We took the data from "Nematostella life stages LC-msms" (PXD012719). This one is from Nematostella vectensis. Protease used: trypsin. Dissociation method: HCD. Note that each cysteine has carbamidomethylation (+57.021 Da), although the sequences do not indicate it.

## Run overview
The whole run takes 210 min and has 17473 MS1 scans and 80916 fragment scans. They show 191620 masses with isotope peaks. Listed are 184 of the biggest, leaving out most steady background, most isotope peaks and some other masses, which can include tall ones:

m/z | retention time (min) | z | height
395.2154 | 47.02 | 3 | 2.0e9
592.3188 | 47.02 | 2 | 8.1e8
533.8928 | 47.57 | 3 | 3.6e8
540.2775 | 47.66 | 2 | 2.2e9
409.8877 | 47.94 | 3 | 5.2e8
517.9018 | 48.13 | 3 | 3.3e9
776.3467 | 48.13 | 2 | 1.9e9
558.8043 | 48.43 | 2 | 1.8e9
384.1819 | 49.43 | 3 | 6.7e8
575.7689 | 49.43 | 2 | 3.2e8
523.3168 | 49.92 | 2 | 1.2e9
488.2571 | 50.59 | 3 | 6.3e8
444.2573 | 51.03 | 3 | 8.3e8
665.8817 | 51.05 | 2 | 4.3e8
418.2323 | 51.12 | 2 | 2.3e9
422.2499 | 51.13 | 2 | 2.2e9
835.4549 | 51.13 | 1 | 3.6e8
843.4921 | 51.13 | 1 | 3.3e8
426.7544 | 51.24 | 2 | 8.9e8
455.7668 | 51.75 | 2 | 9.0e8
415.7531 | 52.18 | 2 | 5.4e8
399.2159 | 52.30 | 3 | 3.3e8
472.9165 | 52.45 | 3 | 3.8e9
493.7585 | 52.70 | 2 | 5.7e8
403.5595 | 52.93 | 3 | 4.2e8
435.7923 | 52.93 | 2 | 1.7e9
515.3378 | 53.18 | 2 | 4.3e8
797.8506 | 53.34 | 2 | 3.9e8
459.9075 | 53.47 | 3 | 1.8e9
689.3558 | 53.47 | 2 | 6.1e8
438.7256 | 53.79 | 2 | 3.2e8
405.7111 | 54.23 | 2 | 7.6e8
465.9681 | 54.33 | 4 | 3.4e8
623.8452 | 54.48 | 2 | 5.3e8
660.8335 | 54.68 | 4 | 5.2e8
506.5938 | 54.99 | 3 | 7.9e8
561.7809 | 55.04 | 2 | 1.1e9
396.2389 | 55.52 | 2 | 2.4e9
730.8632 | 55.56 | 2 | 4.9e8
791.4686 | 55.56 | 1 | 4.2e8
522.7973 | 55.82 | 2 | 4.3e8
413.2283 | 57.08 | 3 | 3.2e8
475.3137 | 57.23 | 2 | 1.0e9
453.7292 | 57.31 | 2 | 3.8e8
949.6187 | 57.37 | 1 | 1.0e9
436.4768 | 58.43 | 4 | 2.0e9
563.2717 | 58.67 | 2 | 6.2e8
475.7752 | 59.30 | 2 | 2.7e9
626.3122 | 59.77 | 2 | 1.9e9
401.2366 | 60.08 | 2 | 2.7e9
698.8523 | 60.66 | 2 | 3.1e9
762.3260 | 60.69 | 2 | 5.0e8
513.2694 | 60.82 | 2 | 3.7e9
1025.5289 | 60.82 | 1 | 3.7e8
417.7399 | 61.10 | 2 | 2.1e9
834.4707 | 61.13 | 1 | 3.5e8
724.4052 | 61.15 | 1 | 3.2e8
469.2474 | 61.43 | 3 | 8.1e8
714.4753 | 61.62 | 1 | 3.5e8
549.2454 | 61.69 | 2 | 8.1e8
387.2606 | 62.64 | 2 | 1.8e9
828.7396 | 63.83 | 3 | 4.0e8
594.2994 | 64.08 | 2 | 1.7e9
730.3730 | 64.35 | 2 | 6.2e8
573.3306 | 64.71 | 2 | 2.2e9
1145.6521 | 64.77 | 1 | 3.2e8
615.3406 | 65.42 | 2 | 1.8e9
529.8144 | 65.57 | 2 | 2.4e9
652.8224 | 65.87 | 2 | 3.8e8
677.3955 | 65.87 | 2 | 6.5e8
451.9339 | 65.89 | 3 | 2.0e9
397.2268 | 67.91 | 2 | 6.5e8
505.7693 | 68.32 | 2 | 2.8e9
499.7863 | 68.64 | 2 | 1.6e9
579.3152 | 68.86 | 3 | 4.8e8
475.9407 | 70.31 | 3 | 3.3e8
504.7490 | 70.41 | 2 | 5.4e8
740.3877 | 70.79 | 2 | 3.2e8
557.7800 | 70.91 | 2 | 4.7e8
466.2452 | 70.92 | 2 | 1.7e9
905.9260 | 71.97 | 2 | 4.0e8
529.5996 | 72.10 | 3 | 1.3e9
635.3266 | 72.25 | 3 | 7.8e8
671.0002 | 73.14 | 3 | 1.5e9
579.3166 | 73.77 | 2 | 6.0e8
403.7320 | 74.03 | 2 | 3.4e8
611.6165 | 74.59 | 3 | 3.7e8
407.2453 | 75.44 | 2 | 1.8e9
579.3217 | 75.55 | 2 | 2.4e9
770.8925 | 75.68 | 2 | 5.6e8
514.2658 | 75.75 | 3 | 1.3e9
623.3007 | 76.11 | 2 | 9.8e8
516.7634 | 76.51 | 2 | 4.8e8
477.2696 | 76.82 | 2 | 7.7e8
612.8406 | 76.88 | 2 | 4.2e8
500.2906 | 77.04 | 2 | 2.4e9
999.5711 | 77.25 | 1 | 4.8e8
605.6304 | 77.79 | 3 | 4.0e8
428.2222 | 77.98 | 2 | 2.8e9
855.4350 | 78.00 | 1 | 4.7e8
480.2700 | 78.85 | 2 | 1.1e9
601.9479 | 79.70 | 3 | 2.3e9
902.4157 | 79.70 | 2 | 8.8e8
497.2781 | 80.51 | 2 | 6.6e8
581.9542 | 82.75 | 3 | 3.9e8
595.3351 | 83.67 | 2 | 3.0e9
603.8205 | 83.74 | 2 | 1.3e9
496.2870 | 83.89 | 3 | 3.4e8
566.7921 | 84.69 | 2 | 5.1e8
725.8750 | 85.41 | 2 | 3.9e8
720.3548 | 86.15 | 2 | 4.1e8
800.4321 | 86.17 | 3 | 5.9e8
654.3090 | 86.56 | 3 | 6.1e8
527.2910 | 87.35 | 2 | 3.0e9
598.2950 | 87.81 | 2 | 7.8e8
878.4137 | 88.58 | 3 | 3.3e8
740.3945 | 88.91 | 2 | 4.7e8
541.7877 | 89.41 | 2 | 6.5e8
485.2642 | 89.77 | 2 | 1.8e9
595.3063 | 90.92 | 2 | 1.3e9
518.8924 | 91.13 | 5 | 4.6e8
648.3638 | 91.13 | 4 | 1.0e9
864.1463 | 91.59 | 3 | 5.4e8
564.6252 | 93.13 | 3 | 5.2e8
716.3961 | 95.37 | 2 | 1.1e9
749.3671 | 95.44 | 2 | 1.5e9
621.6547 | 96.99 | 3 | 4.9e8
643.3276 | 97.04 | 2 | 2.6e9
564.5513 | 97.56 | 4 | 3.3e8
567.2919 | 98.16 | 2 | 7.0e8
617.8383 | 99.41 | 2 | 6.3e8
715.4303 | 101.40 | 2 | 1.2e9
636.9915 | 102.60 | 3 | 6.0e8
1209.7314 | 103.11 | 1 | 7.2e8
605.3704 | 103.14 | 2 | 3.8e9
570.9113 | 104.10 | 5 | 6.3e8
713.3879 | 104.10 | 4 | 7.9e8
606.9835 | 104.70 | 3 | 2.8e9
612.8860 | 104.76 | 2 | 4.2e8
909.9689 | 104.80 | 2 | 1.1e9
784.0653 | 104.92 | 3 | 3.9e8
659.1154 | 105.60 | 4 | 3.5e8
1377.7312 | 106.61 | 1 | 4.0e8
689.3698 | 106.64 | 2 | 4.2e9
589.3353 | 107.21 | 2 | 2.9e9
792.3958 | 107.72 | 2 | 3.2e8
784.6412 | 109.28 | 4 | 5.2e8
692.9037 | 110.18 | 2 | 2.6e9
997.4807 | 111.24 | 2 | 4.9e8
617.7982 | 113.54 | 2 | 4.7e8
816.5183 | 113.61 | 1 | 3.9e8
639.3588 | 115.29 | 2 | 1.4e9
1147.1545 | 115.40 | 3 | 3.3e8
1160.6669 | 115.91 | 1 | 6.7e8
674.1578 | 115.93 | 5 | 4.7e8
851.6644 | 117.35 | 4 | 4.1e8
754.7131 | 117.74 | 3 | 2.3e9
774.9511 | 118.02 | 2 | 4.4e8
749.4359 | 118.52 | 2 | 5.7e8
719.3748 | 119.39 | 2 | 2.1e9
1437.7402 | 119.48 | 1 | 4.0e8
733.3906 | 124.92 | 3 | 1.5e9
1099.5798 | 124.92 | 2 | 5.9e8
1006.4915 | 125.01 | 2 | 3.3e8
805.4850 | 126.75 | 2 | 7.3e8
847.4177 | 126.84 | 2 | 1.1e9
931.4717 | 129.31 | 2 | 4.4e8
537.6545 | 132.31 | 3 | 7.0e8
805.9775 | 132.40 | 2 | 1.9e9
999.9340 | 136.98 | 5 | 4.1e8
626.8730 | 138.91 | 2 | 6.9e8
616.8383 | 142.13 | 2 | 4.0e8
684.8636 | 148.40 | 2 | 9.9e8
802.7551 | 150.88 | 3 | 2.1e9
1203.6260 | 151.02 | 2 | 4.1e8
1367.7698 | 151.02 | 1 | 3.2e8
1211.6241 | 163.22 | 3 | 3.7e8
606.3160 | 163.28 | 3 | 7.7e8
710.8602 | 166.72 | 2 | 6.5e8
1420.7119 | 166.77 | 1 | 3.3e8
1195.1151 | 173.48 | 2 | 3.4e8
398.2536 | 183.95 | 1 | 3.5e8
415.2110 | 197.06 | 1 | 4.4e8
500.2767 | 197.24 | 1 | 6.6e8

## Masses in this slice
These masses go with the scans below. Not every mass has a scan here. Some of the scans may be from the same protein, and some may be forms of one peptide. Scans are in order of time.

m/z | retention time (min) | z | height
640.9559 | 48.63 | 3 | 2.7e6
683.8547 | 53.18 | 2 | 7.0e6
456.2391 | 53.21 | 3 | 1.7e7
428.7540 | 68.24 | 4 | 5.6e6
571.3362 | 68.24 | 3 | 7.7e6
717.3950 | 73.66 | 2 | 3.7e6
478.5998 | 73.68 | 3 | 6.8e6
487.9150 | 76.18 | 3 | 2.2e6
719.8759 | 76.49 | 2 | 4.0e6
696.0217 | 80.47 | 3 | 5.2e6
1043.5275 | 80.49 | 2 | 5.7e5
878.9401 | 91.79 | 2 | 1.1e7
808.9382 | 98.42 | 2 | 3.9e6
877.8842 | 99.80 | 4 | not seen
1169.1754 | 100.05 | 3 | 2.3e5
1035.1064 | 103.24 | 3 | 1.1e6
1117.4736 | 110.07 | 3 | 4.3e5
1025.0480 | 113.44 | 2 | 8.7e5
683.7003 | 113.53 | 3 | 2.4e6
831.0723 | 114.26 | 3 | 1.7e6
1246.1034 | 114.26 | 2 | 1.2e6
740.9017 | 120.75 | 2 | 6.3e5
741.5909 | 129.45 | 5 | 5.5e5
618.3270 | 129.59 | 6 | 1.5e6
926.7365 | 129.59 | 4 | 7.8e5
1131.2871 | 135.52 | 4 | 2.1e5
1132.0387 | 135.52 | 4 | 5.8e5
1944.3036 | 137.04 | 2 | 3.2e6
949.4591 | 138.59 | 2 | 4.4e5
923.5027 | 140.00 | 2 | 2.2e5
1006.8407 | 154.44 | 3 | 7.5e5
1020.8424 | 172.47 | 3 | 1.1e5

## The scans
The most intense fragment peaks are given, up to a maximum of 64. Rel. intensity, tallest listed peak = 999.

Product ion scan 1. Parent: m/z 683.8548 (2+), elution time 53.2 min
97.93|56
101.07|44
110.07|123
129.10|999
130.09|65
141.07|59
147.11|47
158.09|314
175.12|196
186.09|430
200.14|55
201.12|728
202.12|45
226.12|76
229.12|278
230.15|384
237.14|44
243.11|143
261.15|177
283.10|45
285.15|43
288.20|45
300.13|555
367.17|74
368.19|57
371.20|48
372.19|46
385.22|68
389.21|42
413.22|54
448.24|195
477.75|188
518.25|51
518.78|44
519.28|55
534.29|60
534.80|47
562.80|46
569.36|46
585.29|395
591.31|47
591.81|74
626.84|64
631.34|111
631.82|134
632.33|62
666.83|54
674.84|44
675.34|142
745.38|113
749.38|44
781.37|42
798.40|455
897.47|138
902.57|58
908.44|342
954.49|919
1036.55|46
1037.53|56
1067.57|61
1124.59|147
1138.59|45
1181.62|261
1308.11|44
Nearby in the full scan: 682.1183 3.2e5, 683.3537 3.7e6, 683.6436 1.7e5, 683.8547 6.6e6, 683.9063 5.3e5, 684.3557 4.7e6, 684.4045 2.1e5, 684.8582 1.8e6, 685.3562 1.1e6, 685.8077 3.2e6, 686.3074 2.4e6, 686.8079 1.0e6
Candidate: NAGGIGVNVHCIR
Certainty: near certain, 99%
From: Ribonucleoside-diphosphate reductase (NEMVEDRAFT_v1g158066, A7RFW8)
Ion assignments: 110.07 imm(H); 158.09 a2; 175.12 y1; 186.09 b2; 237.14 int(VH); 243.11 b3; 283.10 b4-NH3; 285.15 int(GGIG); 288.20 y2; 300.13 b4; 385.22 a5; 413.22 b5; 448.24 y3; 477.75 y8++; 534.29 y9++; 562.80 y10++; 585.29 y4; 591.31 y11++; 626.84 y12++; 674.84 parent-H2O++; 675.34 parent-NH3++; 781.37 y6-NH3; 798.40 y6; 897.47 y7; 954.49 y8; 1067.57 y9; 1124.59 y10; 1181.62 y11

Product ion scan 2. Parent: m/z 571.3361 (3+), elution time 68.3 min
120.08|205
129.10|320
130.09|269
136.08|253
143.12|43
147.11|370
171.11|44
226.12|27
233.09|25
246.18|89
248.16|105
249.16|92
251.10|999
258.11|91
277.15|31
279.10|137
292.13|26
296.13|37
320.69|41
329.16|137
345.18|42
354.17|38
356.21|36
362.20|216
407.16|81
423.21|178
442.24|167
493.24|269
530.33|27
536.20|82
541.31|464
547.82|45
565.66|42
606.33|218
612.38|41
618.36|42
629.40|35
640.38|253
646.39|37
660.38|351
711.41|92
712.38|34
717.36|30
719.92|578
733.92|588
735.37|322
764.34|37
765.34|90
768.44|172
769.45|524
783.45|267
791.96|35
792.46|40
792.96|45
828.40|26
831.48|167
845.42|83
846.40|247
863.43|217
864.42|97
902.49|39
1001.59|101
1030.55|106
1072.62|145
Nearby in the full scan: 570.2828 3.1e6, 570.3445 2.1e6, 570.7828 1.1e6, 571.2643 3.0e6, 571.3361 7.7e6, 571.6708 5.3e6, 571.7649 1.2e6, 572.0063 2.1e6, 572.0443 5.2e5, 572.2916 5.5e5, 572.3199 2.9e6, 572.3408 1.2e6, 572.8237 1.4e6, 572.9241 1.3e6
Candidate: RGDIVVAGIGRPQFVK
Certainty: near certain, 99%
From: C-1-tetrahydrofolate synthase, cytoplasmic (NEMVEDRAFT_v1g158170, A7RG51)
Ion assignments: 120.08 imm(F); 129.10 y1-H2O; 130.09 y1-NH3; 143.12 int(VA-CO); 147.11 y1; 171.11 int(VA); 226.12 int(PQ); 246.18 y2; 320.69 b6++; 329.16 b3; 356.21 b7++; 442.24 b4; 541.31 b5; 547.82 b11++; 565.66 parent-NH3+++; 612.38 a6; 618.36 y5; 640.38 b6; 660.38 b13++; 711.41 b7; 733.92 b14++; 768.44 b8; 769.45 y15-H2O++; 783.45 b15++; 831.48 y7; 1001.59 y9; 1072.62 y10

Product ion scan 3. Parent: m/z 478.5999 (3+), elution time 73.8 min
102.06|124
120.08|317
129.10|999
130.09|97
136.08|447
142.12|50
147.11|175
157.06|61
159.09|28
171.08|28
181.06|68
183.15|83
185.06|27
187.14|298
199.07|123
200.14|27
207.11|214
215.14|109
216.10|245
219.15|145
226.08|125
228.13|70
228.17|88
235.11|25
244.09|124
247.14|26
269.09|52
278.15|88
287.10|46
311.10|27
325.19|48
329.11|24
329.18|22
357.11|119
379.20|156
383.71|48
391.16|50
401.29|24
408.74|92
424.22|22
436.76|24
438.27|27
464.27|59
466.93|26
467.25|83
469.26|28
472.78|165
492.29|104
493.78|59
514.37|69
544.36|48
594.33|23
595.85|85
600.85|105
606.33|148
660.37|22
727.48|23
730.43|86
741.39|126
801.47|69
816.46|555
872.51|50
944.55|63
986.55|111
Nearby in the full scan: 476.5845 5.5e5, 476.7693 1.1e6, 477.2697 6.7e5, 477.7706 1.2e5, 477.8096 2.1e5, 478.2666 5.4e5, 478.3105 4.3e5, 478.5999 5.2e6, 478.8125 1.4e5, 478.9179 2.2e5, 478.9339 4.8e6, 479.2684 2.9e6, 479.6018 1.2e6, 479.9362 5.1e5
Candidate: NEFVKPINITMK
Certainty: near certain, 99%
From: Ribonucleoside-diphosphate reductase (NEMVEDRAFT_v1g158066, A7RFW8)
Ion assignments: 102.06 imm(E); 120.08 imm(F); 129.10 y1-H2O; 130.09 y1-NH3; 147.11 y1; 216.10 a2; 226.08 b2-H2O; 244.09 b2; 278.15 y2; 325.19 int(PIN); 329.18 int(NIT); 379.20 y3; 391.16 b3; 408.74 y7++; 438.27 int(PINI); 464.27 y8-NH3++; 472.78 y8++; 492.29 y4; 595.85 y10++; 606.33 y5; 660.37 y11++; 816.46 y7; 944.55 y8
Further peaks fit a co-eluting peptide: AYTINAAWQLRK (3+), giving 235.11 b2; 544.36 y4; 730.43 y5; 801.47 y6; 872.51 y7; 986.55 y8

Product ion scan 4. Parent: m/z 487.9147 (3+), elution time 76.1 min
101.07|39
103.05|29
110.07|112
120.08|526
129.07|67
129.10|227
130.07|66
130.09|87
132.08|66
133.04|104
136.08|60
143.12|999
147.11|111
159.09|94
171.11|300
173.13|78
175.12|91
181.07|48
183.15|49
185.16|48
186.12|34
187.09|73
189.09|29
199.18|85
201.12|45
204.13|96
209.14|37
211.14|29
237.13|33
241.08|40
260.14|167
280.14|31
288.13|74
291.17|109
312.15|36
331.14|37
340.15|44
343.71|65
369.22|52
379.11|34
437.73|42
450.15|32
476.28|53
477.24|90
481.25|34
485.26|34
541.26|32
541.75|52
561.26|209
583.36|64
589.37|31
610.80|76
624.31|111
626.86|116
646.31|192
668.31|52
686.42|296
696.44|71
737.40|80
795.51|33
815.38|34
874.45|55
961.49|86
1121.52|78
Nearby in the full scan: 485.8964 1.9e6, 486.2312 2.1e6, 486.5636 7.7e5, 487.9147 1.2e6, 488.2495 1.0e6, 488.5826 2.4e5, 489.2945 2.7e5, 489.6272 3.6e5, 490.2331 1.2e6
Candidate: AVAVCSHLFWSGK
Certainty: near certain, 99%
From: Vacuolar protein sorting-associated protein 35 (NEMVEDRAFT_v1g161846, A7RRD4)
Ion assignments: 110.07 imm(H); 120.08 imm(F); 129.10 y1-H2O; 130.09 y1-NH3; 133.04 imm(C(cam)); 143.12 a2; 147.11 y1; 159.09 imm(W); 171.11 b2; 186.12 y2-H2O; 204.13 y2; 291.17 y3; 331.14 int(AVC); 437.73 y7++; 477.24 y4; 481.25 y8++; 561.26 y9++; 610.80 y10++; 624.31 y5; 646.31 y11++; 737.40 y6; 874.45 y7; 961.49 y8; 1121.52 y9

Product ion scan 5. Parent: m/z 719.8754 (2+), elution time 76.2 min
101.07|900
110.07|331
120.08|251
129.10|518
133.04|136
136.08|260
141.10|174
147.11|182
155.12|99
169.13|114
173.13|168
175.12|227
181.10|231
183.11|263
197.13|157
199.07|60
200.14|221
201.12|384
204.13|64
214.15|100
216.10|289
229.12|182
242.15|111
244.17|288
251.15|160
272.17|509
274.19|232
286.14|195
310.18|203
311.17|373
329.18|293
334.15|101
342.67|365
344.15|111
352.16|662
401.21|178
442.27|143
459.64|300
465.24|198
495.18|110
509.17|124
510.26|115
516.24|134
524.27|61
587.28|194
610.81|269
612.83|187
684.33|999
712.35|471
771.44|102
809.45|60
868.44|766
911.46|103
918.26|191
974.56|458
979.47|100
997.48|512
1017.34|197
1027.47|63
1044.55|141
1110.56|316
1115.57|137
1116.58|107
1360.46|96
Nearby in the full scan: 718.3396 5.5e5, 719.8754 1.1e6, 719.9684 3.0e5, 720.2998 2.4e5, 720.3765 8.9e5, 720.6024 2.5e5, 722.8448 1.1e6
Candidate: LSQLEGVTSDVYK
Certainty: near certain, 99%
From: Vacuolar protein sorting-associated protein 35 (NEMVEDRAFT_v1g161846, A7RRD4)
Ion assignments: 101.07 imm(Q); 129.10 y1-H2O; 136.08 imm(Y); 147.11 y1; 173.13 a2; 183.11 b2-H2O; 201.12 b2; 286.14 int(EGV); 310.18 y2; 311.17 b3-H2O; 329.18 b3; 442.27 b4; 524.27 y4; 610.81 y11-H2O++; 712.35 y6; 868.44 y8; 979.47 y9-H2O; 997.48 y9; 1110.56 y10
Further peaks fit a co-eluting peptide: CECSHEDVLDDLPADEPR (3+), giving 175.12 y1; 272.17 y2; 401.21 y3; 516.24 y4; 684.33 y6; 1017.34 b8; 1027.47 y9

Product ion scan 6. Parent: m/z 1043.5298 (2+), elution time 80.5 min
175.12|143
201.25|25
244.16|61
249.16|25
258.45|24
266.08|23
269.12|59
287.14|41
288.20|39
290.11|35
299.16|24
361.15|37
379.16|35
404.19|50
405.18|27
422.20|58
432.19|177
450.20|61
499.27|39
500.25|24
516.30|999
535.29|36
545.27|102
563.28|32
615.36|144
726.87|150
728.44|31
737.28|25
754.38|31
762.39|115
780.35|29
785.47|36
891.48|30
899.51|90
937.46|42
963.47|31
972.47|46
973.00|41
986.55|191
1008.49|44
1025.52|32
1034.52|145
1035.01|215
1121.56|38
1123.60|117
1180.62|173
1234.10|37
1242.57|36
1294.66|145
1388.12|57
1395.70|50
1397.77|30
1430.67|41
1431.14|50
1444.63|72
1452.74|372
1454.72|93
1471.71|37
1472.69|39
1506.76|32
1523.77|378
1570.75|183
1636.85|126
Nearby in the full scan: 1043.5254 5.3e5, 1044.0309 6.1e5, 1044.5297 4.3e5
Candidate: AAGSYIAGTNGHSNGLVPMLR
Certainty: near certain, 99%
From: Ribonucleoside-diphosphate reductase (NEMVEDRAFT_v1g158066, A7RFW8)
Ion assignments: 175.12 y1; 269.12 b4-H2O; 287.14 b4; 288.20 y2; 379.16 int(AGSY); 422.20 a5; 432.19 b5-H2O; 450.20 b5; 499.27 y4-NH3; 516.30 y4; 535.29 a6; 545.27 b6-H2O; 563.28 b6; 615.36 y5; 726.87 y14++; 728.44 y6; 762.39 y15++; 785.47 y7; 899.51 y8; 963.47 b11; 986.55 y9; 1034.52 parent-H2O++; 1035.01 parent-NH3++; 1123.60 y10; 1180.62 y11; 1294.66 y12; 1395.70 y13; 1452.74 y14; 1471.71 b16; 1506.76 y15-NH3; 1523.77 y15; 1570.75 b17; 1636.85 y16

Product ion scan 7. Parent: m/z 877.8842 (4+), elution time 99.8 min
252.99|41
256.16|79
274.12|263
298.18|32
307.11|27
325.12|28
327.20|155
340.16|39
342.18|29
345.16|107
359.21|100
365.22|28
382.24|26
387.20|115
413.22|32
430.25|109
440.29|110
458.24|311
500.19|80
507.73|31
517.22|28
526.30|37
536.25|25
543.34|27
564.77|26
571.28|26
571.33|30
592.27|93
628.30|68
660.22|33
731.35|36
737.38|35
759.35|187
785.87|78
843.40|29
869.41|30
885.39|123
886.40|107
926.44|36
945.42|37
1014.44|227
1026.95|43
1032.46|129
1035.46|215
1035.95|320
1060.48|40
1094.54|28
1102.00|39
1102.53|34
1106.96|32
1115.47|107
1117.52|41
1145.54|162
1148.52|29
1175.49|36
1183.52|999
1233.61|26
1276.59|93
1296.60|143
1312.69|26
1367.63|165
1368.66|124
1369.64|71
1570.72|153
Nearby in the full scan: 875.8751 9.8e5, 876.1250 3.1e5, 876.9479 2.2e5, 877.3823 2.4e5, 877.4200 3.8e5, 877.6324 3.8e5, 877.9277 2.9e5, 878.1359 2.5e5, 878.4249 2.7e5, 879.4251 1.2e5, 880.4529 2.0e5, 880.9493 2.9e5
Candidate: RVEADGMWSLMCPNQCPGLQDCYGEKFEK via the M+3 peak
Certainty: very likely, 90%
From: Ribonucleoside-diphosphate reductase (NEMVEDRAFT_v1g158066, A7RFW8)
Ion assignments: 340.16 int(PNQ); 387.20 int(WSL); 500.19 int(CPNQ); 507.73 b9-H2O++; 564.77 b10-NH3++; 571.28 b5; 628.30 b6; 731.35 a7; 737.38 y6; 759.35 b7; 785.87 y13++; 945.42 b8; 1014.44 b9-H2O; 1026.95 y17-NH3++; 1032.46 b9; 1035.46 y17++; 1035.95 y17++ iso1; 1060.48 y8; 1102.00 b19++; 1106.96 y18-NH3++; 1115.47 y18++; 1145.54 b10; 1175.49 y9; 1276.59 b11; 1570.72 y13

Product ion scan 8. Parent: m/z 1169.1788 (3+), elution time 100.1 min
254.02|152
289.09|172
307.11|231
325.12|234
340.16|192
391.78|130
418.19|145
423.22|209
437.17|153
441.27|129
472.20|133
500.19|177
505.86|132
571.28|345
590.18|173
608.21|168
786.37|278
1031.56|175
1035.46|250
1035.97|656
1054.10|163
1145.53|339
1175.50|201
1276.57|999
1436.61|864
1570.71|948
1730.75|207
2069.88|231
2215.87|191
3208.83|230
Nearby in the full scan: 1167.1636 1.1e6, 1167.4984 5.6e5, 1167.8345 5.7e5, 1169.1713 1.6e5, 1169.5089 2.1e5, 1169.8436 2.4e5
Candidate: RVEADGMWSLMCPNQCPGLQDCYGEKFEK
Certainty: very likely, 90%
From: Ribonucleoside-diphosphate reductase (NEMVEDRAFT_v1g158066, A7RFW8)
Ion assignments: 289.09 int(QC); 340.16 int(PNQ); 423.22 y3; 500.19 int(CPNQ); 571.28 b5; 1035.46 y17++; 1145.53 b10; 1175.50 y9; 1276.57 b11; 1436.61 b12; 1570.71 y13; 1730.75 y14; 2069.88 y17

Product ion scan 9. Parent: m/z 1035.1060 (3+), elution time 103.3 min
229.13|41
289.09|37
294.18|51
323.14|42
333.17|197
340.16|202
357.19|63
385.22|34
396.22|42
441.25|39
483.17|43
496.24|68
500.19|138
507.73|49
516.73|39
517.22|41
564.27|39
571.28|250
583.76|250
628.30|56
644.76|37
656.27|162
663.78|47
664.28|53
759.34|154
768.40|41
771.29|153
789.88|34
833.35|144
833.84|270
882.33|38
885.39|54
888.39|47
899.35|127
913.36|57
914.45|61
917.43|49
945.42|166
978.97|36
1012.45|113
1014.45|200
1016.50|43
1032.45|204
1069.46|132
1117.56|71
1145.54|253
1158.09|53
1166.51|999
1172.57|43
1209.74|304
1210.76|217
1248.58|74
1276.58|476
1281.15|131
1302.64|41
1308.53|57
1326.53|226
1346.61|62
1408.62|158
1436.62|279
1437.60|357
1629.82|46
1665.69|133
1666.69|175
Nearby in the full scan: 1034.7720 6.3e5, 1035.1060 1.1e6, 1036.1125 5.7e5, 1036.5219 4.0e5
Candidate: RVEADGMWSLMCPNQCPGLQDCYGEK via the M+2 peak
Certainty: near certain, 98%
From: Ribonucleoside-diphosphate reductase (NEMVEDRAFT_v1g158066, A7RFW8)
Ion assignments: 289.09 int(QC); 333.17 y3; 340.16 int(PNQ); 385.22 b3; 396.22 int(PGLQ); 496.24 y4; 500.19 int(CPNQ); 507.73 b9-H2O++; 516.73 b9++; 564.27 b10-H2O++; 571.28 b5; 583.76 y10++; 628.30 b6; 656.27 y5; 663.78 y11++; 664.28 y11++ iso1; 759.34 b7; 771.29 y6; 833.35 y14++; 882.33 y7-NH3; 888.39 b15++; 899.35 y7; 913.36 y15++; 917.43 a8; 945.42 b8; 1012.45 y8; 1014.45 b9-H2O; 1032.45 b9; 1069.46 y9; 1145.54 b10; 1166.51 y10; 1248.58 a11; 1276.58 b11; 1308.53 y11-H2O; 1326.53 y11; 1408.62 a12; 1436.62 b12; 1437.60 y12-NH3; 1665.69 y14; 1666.69 y14 iso1

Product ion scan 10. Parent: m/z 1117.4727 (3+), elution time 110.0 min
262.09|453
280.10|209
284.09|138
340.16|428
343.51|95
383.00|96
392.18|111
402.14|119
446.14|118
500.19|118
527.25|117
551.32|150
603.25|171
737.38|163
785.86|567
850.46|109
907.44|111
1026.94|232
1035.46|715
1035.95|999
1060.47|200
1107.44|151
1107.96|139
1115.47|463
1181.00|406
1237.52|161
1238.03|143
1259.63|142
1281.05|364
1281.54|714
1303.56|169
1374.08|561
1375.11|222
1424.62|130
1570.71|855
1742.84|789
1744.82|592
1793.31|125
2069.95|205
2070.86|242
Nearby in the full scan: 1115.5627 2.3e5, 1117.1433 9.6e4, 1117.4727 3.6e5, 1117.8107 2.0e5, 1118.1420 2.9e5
Candidate: VEADGMWSLMCPNQCPGLQDCYGEKFEK via the M+1 peak
Certainty: very likely, 90%
From: Ribonucleoside-diphosphate reductase (NEMVEDRAFT_v1g158066, A7RFW8)
Ion assignments: 340.16 int(PNQ); 500.19 int(CPNQ); 551.32 y4; 603.25 b6; 737.38 y6; 785.86 y13++; 1026.94 y17-NH3++; 1035.46 y17++; 1035.95 y17++ iso1; 1060.47 y8; 1115.47 y18++; 1181.00 y19++; 1237.52 y20++; 1281.05 y21++; 1303.56 y10; 1374.08 y22++; 1570.71 y13

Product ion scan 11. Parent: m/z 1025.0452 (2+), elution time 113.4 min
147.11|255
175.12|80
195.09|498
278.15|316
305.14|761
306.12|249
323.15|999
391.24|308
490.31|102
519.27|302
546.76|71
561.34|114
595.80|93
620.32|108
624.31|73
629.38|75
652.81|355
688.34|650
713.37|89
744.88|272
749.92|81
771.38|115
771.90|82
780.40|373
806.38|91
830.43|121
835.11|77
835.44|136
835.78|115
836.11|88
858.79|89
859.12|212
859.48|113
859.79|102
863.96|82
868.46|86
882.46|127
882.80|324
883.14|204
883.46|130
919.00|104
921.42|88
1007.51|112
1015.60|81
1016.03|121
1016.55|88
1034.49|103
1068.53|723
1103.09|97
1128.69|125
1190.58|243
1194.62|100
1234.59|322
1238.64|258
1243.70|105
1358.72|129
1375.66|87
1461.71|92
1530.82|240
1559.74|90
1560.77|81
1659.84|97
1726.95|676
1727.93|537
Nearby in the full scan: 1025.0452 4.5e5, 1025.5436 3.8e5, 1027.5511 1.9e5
Candidate: HGQPVTADDLGVGGALAVLMK
Certainty: near certain, 99%
From: C-1-tetrahydrofolate synthase, cytoplasmic (NEMVEDRAFT_v1g158170, A7RG51)
Ion assignments: 147.11 y1; 195.09 b2; 278.15 y2; 305.14 b3-H2O; 306.12 b3-NH3; 323.15 b3; 391.24 y3; 490.31 y4; 519.27 b5; 561.34 y5; 595.80 b12++; 620.32 b6; 624.31 b13++; 652.81 b14++; 688.34 b15++; 744.88 b16++; 771.38 b17-H2O++; 780.40 b17++; 806.38 b8; 863.96 y18++; 919.00 y19-H2O++; 1015.60 y11; 1016.03 parent-H2O++; 1034.49 b10; 1128.69 y12; 1190.58 b12; 1243.70 y13; 1358.72 y14; 1375.66 b15; 1530.82 y16; 1726.95 y18

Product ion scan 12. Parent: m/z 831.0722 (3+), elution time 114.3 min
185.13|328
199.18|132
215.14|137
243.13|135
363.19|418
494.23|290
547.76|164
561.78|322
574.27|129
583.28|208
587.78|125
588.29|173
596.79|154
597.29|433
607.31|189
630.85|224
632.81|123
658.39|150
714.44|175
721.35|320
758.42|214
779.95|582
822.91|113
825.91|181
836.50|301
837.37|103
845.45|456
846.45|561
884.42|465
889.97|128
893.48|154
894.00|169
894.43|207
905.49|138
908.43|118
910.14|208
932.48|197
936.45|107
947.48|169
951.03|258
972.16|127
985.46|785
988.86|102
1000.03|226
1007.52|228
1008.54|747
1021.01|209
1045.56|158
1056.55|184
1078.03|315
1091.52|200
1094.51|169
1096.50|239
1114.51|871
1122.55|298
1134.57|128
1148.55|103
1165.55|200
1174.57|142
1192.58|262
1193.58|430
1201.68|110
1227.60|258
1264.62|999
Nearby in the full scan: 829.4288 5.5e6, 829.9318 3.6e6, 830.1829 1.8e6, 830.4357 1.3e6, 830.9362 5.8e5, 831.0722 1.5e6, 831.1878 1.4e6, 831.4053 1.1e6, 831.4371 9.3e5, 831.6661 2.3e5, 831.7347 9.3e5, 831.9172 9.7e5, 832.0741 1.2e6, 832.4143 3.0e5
Candidate: VSVGIHGEDIDAAIETYNLMSEK
Certainty: near certain, 99%
From: Ribonucleoside-diphosphate reductase (NEMVEDRAFT_v1g158066, A7RFW8)
Ion assignments: 185.13 int(AI); 215.14 int(IE-CO); 243.13 int(IE); 363.19 y3; 494.23 y4; 561.78 b11++; 588.29 b12-H2O++; 597.29 b12++; 607.31 y5; 632.81 b13++; 721.35 y6; 884.42 y7; 894.43 b9; 985.46 y8; 1007.52 b10; 1094.51 y20-H2O++; 1096.50 y9-H2O; 1114.51 y9; 1122.55 b11; 1193.58 b12; 1227.60 y10; 1264.62 b13

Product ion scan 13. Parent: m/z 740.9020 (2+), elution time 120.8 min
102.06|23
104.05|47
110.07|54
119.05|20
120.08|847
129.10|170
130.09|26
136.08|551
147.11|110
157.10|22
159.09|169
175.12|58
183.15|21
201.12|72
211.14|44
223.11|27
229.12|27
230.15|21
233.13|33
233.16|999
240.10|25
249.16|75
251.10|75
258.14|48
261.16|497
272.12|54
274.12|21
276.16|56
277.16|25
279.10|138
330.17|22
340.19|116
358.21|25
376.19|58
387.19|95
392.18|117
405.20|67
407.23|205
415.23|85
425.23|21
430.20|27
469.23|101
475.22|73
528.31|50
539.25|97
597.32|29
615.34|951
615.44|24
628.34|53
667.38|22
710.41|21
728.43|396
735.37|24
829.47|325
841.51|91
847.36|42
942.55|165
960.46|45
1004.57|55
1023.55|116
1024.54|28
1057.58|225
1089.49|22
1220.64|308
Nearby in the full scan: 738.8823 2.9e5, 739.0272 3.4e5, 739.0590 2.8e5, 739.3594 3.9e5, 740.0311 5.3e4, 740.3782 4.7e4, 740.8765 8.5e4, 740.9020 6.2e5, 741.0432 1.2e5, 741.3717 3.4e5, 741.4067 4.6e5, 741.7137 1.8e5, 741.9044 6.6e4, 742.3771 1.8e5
Candidate: FLYDLTLPIEEK
Certainty: near certain, 99%
From: C-1-tetrahydrofolate synthase, cytoplasmic (NEMVEDRAFT_v1g158170, A7RG51)
Ion assignments: 102.06 imm(E); 120.08 imm(F); 129.10 y1-H2O; 130.09 y1-NH3; 136.08 imm(Y); 147.11 y1; 183.15 int(LP-CO); 201.12 int(DL-CO); 211.14 int(LP); 229.12 int(DL); 233.16 a2; 249.16 int(LY-CO); 251.10 int(YD-CO); 258.14 y2-H2O; 261.16 b2; 276.16 y2; 277.16 int(LY); 279.10 int(YD); 330.17 int(DLT); 340.19 int(PIE); 387.19 y3-H2O; 392.18 int(LYD); 405.20 y3; 469.23 int(PIEE); 539.25 b4; 597.32 y5-H2O; 615.34 y5; 710.41 y6-H2O; 728.43 y6; 735.37 b6-H2O; 829.47 y7; 942.55 y8; 1057.58 y9; 1220.64 y10

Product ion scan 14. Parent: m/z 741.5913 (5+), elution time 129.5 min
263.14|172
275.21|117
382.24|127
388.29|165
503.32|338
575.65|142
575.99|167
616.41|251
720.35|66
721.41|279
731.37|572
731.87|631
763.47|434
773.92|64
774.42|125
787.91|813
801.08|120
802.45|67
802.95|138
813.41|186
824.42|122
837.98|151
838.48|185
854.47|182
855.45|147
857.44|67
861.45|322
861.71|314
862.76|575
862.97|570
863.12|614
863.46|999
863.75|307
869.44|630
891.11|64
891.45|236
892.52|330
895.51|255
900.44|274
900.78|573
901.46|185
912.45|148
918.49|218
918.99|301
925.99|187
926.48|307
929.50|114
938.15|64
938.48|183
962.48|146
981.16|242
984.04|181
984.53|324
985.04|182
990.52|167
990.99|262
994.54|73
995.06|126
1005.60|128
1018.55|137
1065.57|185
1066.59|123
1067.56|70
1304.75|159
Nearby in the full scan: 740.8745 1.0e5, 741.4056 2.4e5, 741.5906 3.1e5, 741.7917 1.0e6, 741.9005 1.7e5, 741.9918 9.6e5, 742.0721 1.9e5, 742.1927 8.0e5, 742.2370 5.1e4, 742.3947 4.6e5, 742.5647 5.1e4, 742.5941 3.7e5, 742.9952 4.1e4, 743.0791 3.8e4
Candidate: YVDQGGNKRPGAFAIYLEPWHADILEFLDLKK
Certainty: near certain, 99%
From: Ribonucleoside-diphosphate reductase (NEMVEDRAFT_v1g158066, A7RFW8)
Ion assignments: 263.14 b2; 275.21 y2; 382.24 y6++; 388.29 y3; 503.32 y4; 575.65 y14+++; 575.99 y14+++ iso1; 616.41 y5; 720.35 int(PWHADI); 721.41 y12++; 731.37 b14++; 731.87 b14++ iso1; 763.47 y6; 787.91 b15++; 824.42 b22+++; 854.47 y14-NH3++; 862.76 b23+++; 862.97 y14++; 863.46 y14++ iso1; 869.44 b16++; 892.52 y7; 900.44 b24+++; 900.78 b24+++ iso1; 918.49 y15-H2O++; 918.99 y15-NH3++; 925.99 b17++; 926.48 b17++ iso1; 938.15 b25+++; 938.48 b25+++ iso1; 981.16 b26+++; 984.04 y16++; 990.52 b18++; 1005.60 y8; 1065.57 y17++; 1304.75 y11

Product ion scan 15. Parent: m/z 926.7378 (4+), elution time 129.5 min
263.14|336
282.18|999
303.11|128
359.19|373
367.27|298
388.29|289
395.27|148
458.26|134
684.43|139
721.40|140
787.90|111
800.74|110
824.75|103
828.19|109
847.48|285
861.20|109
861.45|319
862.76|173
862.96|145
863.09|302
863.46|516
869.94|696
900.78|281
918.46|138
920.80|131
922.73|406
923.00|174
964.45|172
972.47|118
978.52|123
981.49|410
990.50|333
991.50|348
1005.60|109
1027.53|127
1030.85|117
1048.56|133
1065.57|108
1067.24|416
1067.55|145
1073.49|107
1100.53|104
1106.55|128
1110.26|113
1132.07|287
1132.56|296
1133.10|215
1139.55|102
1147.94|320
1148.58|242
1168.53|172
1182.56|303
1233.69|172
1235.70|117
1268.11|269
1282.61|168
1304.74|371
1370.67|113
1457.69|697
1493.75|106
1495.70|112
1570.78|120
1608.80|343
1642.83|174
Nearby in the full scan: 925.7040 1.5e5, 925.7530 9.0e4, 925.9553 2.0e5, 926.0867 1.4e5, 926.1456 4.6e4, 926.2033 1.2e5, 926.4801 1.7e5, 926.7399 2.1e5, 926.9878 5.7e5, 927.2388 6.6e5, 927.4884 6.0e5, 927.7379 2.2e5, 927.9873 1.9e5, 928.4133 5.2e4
Same neutral mass as scan 14, in a different charge state and at about the same time. The peaks in common include scan 14's b18++, b23+++, y3, y8, y11, y12++, y14++ and y17++.
Candidate: YVDQGGNKRPGAFAIYLEPWHADILEFLDLKK
Certainty: very likely, 90%
From: Ribonucleoside-diphosphate reductase (NEMVEDRAFT_v1g158066, A7RFW8)
Ion assignments: 263.14 b2; 388.29 y3; 721.40 y12++; 787.90 b15++; 800.74 b21+++; 861.20 y30++++; 861.45 y30++++ iso1; 862.76 b23+++; 862.96 y14++; 863.09 b23+++ iso1; 981.49 b18-H2O++; 990.50 b18++; 1005.60 y8; 1065.57 y17++; 1132.07 b20++; 1147.94 y30+++; 1233.69 y10; 1304.74 y11

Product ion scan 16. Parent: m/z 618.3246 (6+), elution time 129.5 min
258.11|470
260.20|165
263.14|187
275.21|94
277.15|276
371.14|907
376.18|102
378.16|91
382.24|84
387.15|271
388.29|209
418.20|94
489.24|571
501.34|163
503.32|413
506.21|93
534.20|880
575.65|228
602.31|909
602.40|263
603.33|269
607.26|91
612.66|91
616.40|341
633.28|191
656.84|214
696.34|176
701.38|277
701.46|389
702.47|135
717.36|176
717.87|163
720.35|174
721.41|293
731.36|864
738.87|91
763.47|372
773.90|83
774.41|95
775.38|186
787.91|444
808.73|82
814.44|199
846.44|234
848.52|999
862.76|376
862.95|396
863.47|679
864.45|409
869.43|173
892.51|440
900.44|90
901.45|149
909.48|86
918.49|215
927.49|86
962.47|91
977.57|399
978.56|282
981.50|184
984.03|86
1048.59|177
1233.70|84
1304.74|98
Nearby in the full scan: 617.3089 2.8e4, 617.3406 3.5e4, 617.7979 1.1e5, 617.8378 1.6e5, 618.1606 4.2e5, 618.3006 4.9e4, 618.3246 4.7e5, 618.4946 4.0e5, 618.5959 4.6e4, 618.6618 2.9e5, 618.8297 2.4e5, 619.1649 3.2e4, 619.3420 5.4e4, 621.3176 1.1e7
Candidate: YVDQGGNKRPGAFAIYLEPWHADILEFLDLKK via the M+1 peak
Certainty: near certain, 99%
From: Ribonucleoside-diphosphate reductase (NEMVEDRAFT_v1g158066, A7RFW8)
Ion assignments: 263.14 b2; 275.21 y2; 376.18 int(FLD); 378.16 b3; 382.24 y6++; 388.29 y3; 503.32 y4; 575.65 y14+++; 607.26 int(PWHAD); 616.40 y5; 721.41 y12++; 731.36 b14++; 763.47 y6; 787.91 b15++; 814.44 y13++; 862.76 b23+++; 869.43 b16++; 892.51 y7; 900.44 b24+++; 918.49 y15-H2O++; 927.49 y15++; 981.50 b18-H2O++; 984.03 y16++; 1233.70 y10; 1304.74 y11

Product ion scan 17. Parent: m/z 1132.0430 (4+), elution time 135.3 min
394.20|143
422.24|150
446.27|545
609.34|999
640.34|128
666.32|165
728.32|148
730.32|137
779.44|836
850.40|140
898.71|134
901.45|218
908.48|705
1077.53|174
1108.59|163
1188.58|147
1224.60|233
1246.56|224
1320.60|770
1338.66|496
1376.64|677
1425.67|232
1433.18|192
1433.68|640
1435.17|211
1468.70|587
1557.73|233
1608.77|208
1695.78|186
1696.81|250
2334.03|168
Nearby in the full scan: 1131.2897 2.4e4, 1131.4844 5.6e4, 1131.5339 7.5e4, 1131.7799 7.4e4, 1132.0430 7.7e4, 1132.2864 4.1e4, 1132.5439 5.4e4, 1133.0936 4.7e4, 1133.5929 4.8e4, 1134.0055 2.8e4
Candidate: WFTHASPTLFNAGTNRPQMSSCFLLTMSDDSIEGIYGTLR via the M+3 peak
Certainty: very likely, 90%
From: Ribonucleoside-diphosphate reductase (NEMVEDRAFT_v1g158066, A7RFW8)
Ion assignments: 446.27 y4; 609.34 y5; 730.32 b6; 779.44 y7; 901.45 b16++; 908.48 y8; 1108.59 y10; 1188.58 b10; 1246.56 b22++; 1338.66 y12; 1376.64 b24++; 1425.67 y13; 1433.18 b25++; 1433.68 b25++ iso1

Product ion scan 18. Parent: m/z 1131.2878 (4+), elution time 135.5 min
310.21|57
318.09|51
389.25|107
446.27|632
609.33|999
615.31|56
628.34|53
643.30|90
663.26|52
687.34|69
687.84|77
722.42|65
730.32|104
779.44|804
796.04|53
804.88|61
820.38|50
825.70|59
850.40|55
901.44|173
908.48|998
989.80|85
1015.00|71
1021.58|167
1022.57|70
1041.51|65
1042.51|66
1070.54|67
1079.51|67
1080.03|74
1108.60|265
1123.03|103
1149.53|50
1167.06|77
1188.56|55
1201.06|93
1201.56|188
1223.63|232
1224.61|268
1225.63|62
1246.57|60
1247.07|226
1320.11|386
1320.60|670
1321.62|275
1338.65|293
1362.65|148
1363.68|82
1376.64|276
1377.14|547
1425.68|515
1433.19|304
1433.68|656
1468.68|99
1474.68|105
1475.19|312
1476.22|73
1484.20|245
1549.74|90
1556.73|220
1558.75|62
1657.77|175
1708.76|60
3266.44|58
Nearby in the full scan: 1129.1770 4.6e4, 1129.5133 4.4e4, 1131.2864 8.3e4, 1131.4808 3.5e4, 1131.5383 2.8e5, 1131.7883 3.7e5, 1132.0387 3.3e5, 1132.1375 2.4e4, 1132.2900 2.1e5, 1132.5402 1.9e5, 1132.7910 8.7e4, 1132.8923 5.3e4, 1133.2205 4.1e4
Candidate: WFTHASPTLFNAGTNRPQMSSCFLLTMSDDSIEGIYGTLR
Certainty: near certain, 99%
From: Ribonucleoside-diphosphate reductase (NEMVEDRAFT_v1g158066, A7RFW8)
Ion assignments: 318.09 int(SDD); 389.25 y3; 446.27 y4; 609.33 y5; 643.30 b5; 687.34 b12++; 687.84 b12++ iso1; 722.42 y6; 730.32 b6; 779.44 y7; 820.38 y15-H2O++; 901.44 b16++; 908.48 y8; 1021.58 y9; 1041.51 b9; 1079.51 b19++; 1108.60 y10; 1123.03 b20++; 1188.56 b10; 1223.63 y11; 1246.57 b22++; 1320.11 b23++; 1321.62 y12-NH3; 1338.65 y12; 1376.64 b24++; 1377.14 b24++ iso1; 1425.68 y13; 1433.19 b25++; 1433.68 b25++ iso1; 1474.68 b26-H2O++; 1475.19 b26-NH3++; 1556.73 y14; 1657.77 y15

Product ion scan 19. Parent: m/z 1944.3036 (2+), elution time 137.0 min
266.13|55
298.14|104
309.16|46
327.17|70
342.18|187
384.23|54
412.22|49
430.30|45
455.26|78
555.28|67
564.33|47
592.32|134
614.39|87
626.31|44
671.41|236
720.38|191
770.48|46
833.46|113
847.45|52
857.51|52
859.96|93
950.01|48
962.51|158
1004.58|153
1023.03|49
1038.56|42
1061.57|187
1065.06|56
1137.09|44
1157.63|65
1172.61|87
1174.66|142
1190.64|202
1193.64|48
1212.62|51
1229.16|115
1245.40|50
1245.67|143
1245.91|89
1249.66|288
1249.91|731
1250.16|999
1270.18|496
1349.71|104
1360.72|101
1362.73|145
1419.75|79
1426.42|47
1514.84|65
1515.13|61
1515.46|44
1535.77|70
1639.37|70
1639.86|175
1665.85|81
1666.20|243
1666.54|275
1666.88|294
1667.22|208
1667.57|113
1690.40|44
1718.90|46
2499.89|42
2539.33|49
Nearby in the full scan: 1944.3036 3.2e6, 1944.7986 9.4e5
Candidate: unassigned

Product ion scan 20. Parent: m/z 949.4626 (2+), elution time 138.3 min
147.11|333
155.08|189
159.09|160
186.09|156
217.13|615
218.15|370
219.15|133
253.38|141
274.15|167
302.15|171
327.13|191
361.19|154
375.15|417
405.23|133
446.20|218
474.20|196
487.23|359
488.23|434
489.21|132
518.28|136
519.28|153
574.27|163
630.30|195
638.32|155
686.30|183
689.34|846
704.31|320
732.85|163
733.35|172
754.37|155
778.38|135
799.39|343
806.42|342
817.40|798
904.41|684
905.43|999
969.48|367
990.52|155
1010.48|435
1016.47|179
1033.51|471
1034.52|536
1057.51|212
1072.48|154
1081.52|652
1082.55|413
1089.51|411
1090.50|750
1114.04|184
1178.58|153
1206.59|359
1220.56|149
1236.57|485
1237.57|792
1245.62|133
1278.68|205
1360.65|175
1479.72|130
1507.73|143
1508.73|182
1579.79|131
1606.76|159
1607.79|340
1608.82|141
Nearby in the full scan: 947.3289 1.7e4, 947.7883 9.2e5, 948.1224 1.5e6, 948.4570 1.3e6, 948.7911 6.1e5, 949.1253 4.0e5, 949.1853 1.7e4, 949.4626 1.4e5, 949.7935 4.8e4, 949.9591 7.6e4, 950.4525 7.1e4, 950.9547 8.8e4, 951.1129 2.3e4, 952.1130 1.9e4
Candidate: (carb)-TTELDTLAAETAASMTTK
Certainty: toss-up, 40%
From: Ribonucleoside-diphosphate reductase (NEMVEDRAFT_v1g158066, A7RFW8), if the peptide is right
Ion assignments: 147.11 y1; 375.15 b3; 488.23 b4; 638.32 y6; 686.30 b6-H2O; 704.31 b6; 799.39 b7-H2O; 817.40 b7; 1010.48 y10; 1081.52 y11

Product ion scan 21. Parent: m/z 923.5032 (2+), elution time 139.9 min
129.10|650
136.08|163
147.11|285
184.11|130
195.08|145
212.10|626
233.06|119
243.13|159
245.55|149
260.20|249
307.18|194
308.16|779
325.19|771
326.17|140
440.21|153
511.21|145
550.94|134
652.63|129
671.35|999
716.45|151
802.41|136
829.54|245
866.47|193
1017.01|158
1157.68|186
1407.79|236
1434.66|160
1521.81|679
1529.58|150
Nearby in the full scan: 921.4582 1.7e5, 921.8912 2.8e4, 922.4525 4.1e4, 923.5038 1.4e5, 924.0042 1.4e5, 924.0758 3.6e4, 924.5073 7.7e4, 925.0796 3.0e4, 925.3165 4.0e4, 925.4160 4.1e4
Candidate: NPIDSYNNVLTLLELK
Certainty: near certain, 99%
From: Vacuolar protein sorting-associated protein 35 (NEMVEDRAFT_v1g161846, A7RRD4)
Ion assignments: 129.10 y1-H2O; 136.08 imm(Y); 147.11 y1; 184.11 a2; 195.08 b2-NH3; 212.10 b2; 243.13 int(LE); 260.20 y2; 307.18 b3-H2O; 308.16 b3-NH3; 325.19 b3; 326.17 int(PID); 440.21 b4; 716.45 y6; 829.54 y7; 866.47 y15++; 1521.81 y13

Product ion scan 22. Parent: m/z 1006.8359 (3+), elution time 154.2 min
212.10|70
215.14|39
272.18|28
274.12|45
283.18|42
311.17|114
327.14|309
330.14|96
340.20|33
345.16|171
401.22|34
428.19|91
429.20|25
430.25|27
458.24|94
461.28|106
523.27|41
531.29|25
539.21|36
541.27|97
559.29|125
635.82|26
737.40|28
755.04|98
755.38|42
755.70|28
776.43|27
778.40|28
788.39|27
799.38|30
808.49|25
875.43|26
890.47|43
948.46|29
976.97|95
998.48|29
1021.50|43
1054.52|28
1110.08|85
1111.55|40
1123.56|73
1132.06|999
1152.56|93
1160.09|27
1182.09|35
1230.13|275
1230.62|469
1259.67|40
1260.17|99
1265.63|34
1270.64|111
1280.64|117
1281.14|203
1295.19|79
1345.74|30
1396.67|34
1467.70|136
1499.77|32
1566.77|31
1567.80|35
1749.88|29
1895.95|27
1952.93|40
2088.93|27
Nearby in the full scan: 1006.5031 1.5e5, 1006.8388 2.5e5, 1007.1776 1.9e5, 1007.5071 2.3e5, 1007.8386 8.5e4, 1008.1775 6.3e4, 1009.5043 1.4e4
Candidate: ASWITPVPGGVGPMTVAMLMMNTVDSAKR via the M+1 peak
Certainty: near certain, 99%
From: C-1-tetrahydrofolate synthase, cytoplasmic (NEMVEDRAFT_v1g158170, A7RG51)
Ion assignments: 212.10 int(PGG); 215.14 int(IT); 274.12 int(SW); 311.17 int(VPGG); 327.14 b3-H2O; 345.16 b3; 401.22 int(WIT); 430.25 a4; 458.24 b4; 461.28 y4; 531.29 a5; 541.27 b5-H2O; 559.29 b5; 737.40 b7-H2O; 776.43 y7; 890.47 y8; 948.46 y17++; 976.97 y18++; 1021.50 y9; 1123.56 y22-NH3++; 1132.06 y22++; 1152.56 y10; 1230.13 y24++; 1230.62 y24++ iso1; 1265.63 y11; 1280.64 y25++; 1281.14 y25++ iso1; 1396.67 y12; 1467.70 y13; 1566.77 y14; 1895.95 y17; 1952.93 y18

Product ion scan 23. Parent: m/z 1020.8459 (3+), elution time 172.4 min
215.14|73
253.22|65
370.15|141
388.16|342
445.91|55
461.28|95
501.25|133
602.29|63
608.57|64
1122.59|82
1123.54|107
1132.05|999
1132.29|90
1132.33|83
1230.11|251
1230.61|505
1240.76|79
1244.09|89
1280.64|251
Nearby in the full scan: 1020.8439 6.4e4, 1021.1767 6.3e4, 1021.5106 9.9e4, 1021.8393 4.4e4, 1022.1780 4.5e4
Candidate: (carb)-ASWITPVPGGVGPMTVAMLMMNTVDSAKR
Certainty: long shot, 35%
From: C-1-tetrahydrofolate synthase, cytoplasmic (NEMVEDRAFT_v1g158170, A7RG51), if the peptide is right
Ion assignments: 215.14 int(IT); 370.15 b3-H2O; 388.16 b3; 461.28 y4; 501.25 b4; 602.29 b5; 1123.54 y22-NH3++; 1132.05 y22++; 1230.11 y24++; 1230.61 y24++ iso1; 1280.64 y25++

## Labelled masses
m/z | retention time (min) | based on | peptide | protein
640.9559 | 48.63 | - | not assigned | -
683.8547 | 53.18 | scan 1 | NAGGIGVNVHCIR | Ribonucleoside-diphosphate reductase (A7RFW8)
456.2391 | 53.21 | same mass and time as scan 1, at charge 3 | NAGGIGVNVHCIR | Ribonucleoside-diphosphate reductase (A7RFW8)
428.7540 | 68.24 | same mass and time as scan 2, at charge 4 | RGDIVVAGIGRPQFVK | C-1-tetrahydrofolate synthase, cytoplasmic (A7RG51)
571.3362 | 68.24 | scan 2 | RGDIVVAGIGRPQFVK | C-1-tetrahydrofolate synthase, cytoplasmic (A7RG51)
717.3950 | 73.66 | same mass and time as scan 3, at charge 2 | NEFVKPINITMK | Ribonucleoside-diphosphate reductase (A7RFW8)
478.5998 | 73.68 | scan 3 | NEFVKPINITMK | Ribonucleoside-diphosphate reductase (A7RFW8)
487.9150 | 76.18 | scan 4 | AVAVCSHLFWSGK | Vacuolar protein sorting-associated protein 35 (A7RRD4)
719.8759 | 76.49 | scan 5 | LSQLEGVTSDVYK | Vacuolar protein sorting-associated protein 35 (A7RRD4)
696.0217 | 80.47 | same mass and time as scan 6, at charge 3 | AAGSYIAGTNGHSNGLVPMLR | Ribonucleoside-diphosphate reductase (A7RFW8)
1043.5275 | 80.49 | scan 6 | AAGSYIAGTNGHSNGLVPMLR | Ribonucleoside-diphosphate reductase (A7RFW8)
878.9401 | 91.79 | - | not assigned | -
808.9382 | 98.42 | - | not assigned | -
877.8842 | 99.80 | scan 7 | RVEADGMWSLMCPNQCPGLQDCYGEKFEK via the M+3 peak | Ribonucleoside-diphosphate reductase (A7RFW8)
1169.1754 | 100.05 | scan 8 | RVEADGMWSLMCPNQCPGLQDCYGEKFEK | Ribonucleoside-diphosphate reductase (A7RFW8)
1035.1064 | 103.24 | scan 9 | RVEADGMWSLMCPNQCPGLQDCYGEK via the M+2 peak | Ribonucleoside-diphosphate reductase (A7RFW8)
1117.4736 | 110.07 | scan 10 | VEADGMWSLMCPNQCPGLQDCYGEKFEK via the M+1 peak | Ribonucleoside-diphosphate reductase (A7RFW8)
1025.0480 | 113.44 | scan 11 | HGQPVTADDLGVGGALAVLMK | C-1-tetrahydrofolate synthase, cytoplasmic (A7RG51)
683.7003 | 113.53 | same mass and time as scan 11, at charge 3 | HGQPVTADDLGVGGALAVLMK | C-1-tetrahydrofolate synthase, cytoplasmic (A7RG51)
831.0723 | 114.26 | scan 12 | VSVGIHGEDIDAAIETYNLMSEK | Ribonucleoside-diphosphate reductase (A7RFW8)
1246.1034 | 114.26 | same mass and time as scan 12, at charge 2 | VSVGIHGEDIDAAIETYNLMSEK | Ribonucleoside-diphosphate reductase (A7RFW8)
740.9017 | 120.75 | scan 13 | FLYDLTLPIEEK | C-1-tetrahydrofolate synthase, cytoplasmic (A7RG51)
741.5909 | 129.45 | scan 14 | YVDQGGNKRPGAFAIYLEPWHADILEFLDLKK | Ribonucleoside-diphosphate reductase (A7RFW8)
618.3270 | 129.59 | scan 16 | YVDQGGNKRPGAFAIYLEPWHADILEFLDLKK via the M+1 peak | Ribonucleoside-diphosphate reductase (A7RFW8)
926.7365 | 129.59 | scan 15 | YVDQGGNKRPGAFAIYLEPWHADILEFLDLKK | Ribonucleoside-diphosphate reductase (A7RFW8)
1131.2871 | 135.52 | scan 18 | WFTHASPTLFNAGTNRPQMSSCFLLTMSDDSIEGIYGTLR | Ribonucleoside-diphosphate reductase (A7RFW8)
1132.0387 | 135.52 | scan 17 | WFTHASPTLFNAGTNRPQMSSCFLLTMSDDSIEGIYGTLR via the M+3 peak | Ribonucleoside-diphosphate reductase (A7RFW8)
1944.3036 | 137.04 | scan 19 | not assigned | -
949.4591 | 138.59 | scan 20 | (carb)-TTELDTLAAETAASMTTK (only a guess) | Ribonucleoside-diphosphate reductase (A7RFW8), if the peptide is right
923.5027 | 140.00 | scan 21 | NPIDSYNNVLTLLELK | Vacuolar protein sorting-associated protein 35 (A7RRD4)
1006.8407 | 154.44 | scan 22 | ASWITPVPGGVGPMTVAMLMMNTVDSAKR via the M+1 peak | C-1-tetrahydrofolate synthase, cytoplasmic (A7RG51)
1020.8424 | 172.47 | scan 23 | (carb)-ASWITPVPGGVGPMTVAMLMMNTVDSAKR (only a guess) | C-1-tetrahydrofolate synthase, cytoplasmic (A7RG51), if the peptide is right

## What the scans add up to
- Scans 1, 3, 6, 7, 8, 9, 10, 12, 14, 15, 16, 17 and 18: 9 peptides of Ribonucleoside-diphosphate reductase (NEMVEDRAFT_v1g158066, A7RFW8). These scans cover residues 41-52, 184-246, 254-287, 295-326 and 351-379 of its 810 residues. Scan 20 may belong here too.
- Scans 2, 11, 13 and 22: 4 peptides of C-1-tetrahydrofolate synthase, cytoplasmic (NEMVEDRAFT_v1g158170, A7RG51). These scans cover residues 209-224, 266-294, 597-617 and 816-827 of its 937 residues. Scan 23 may belong here too.
- Scans 4, 5 and 21: 3 peptides of Vacuolar protein sorting-associated protein 35 (NEMVEDRAFT_v1g161846, A7RRD4). These scans cover residues 200-212, 376-391 and 641-653 of its 768 residues.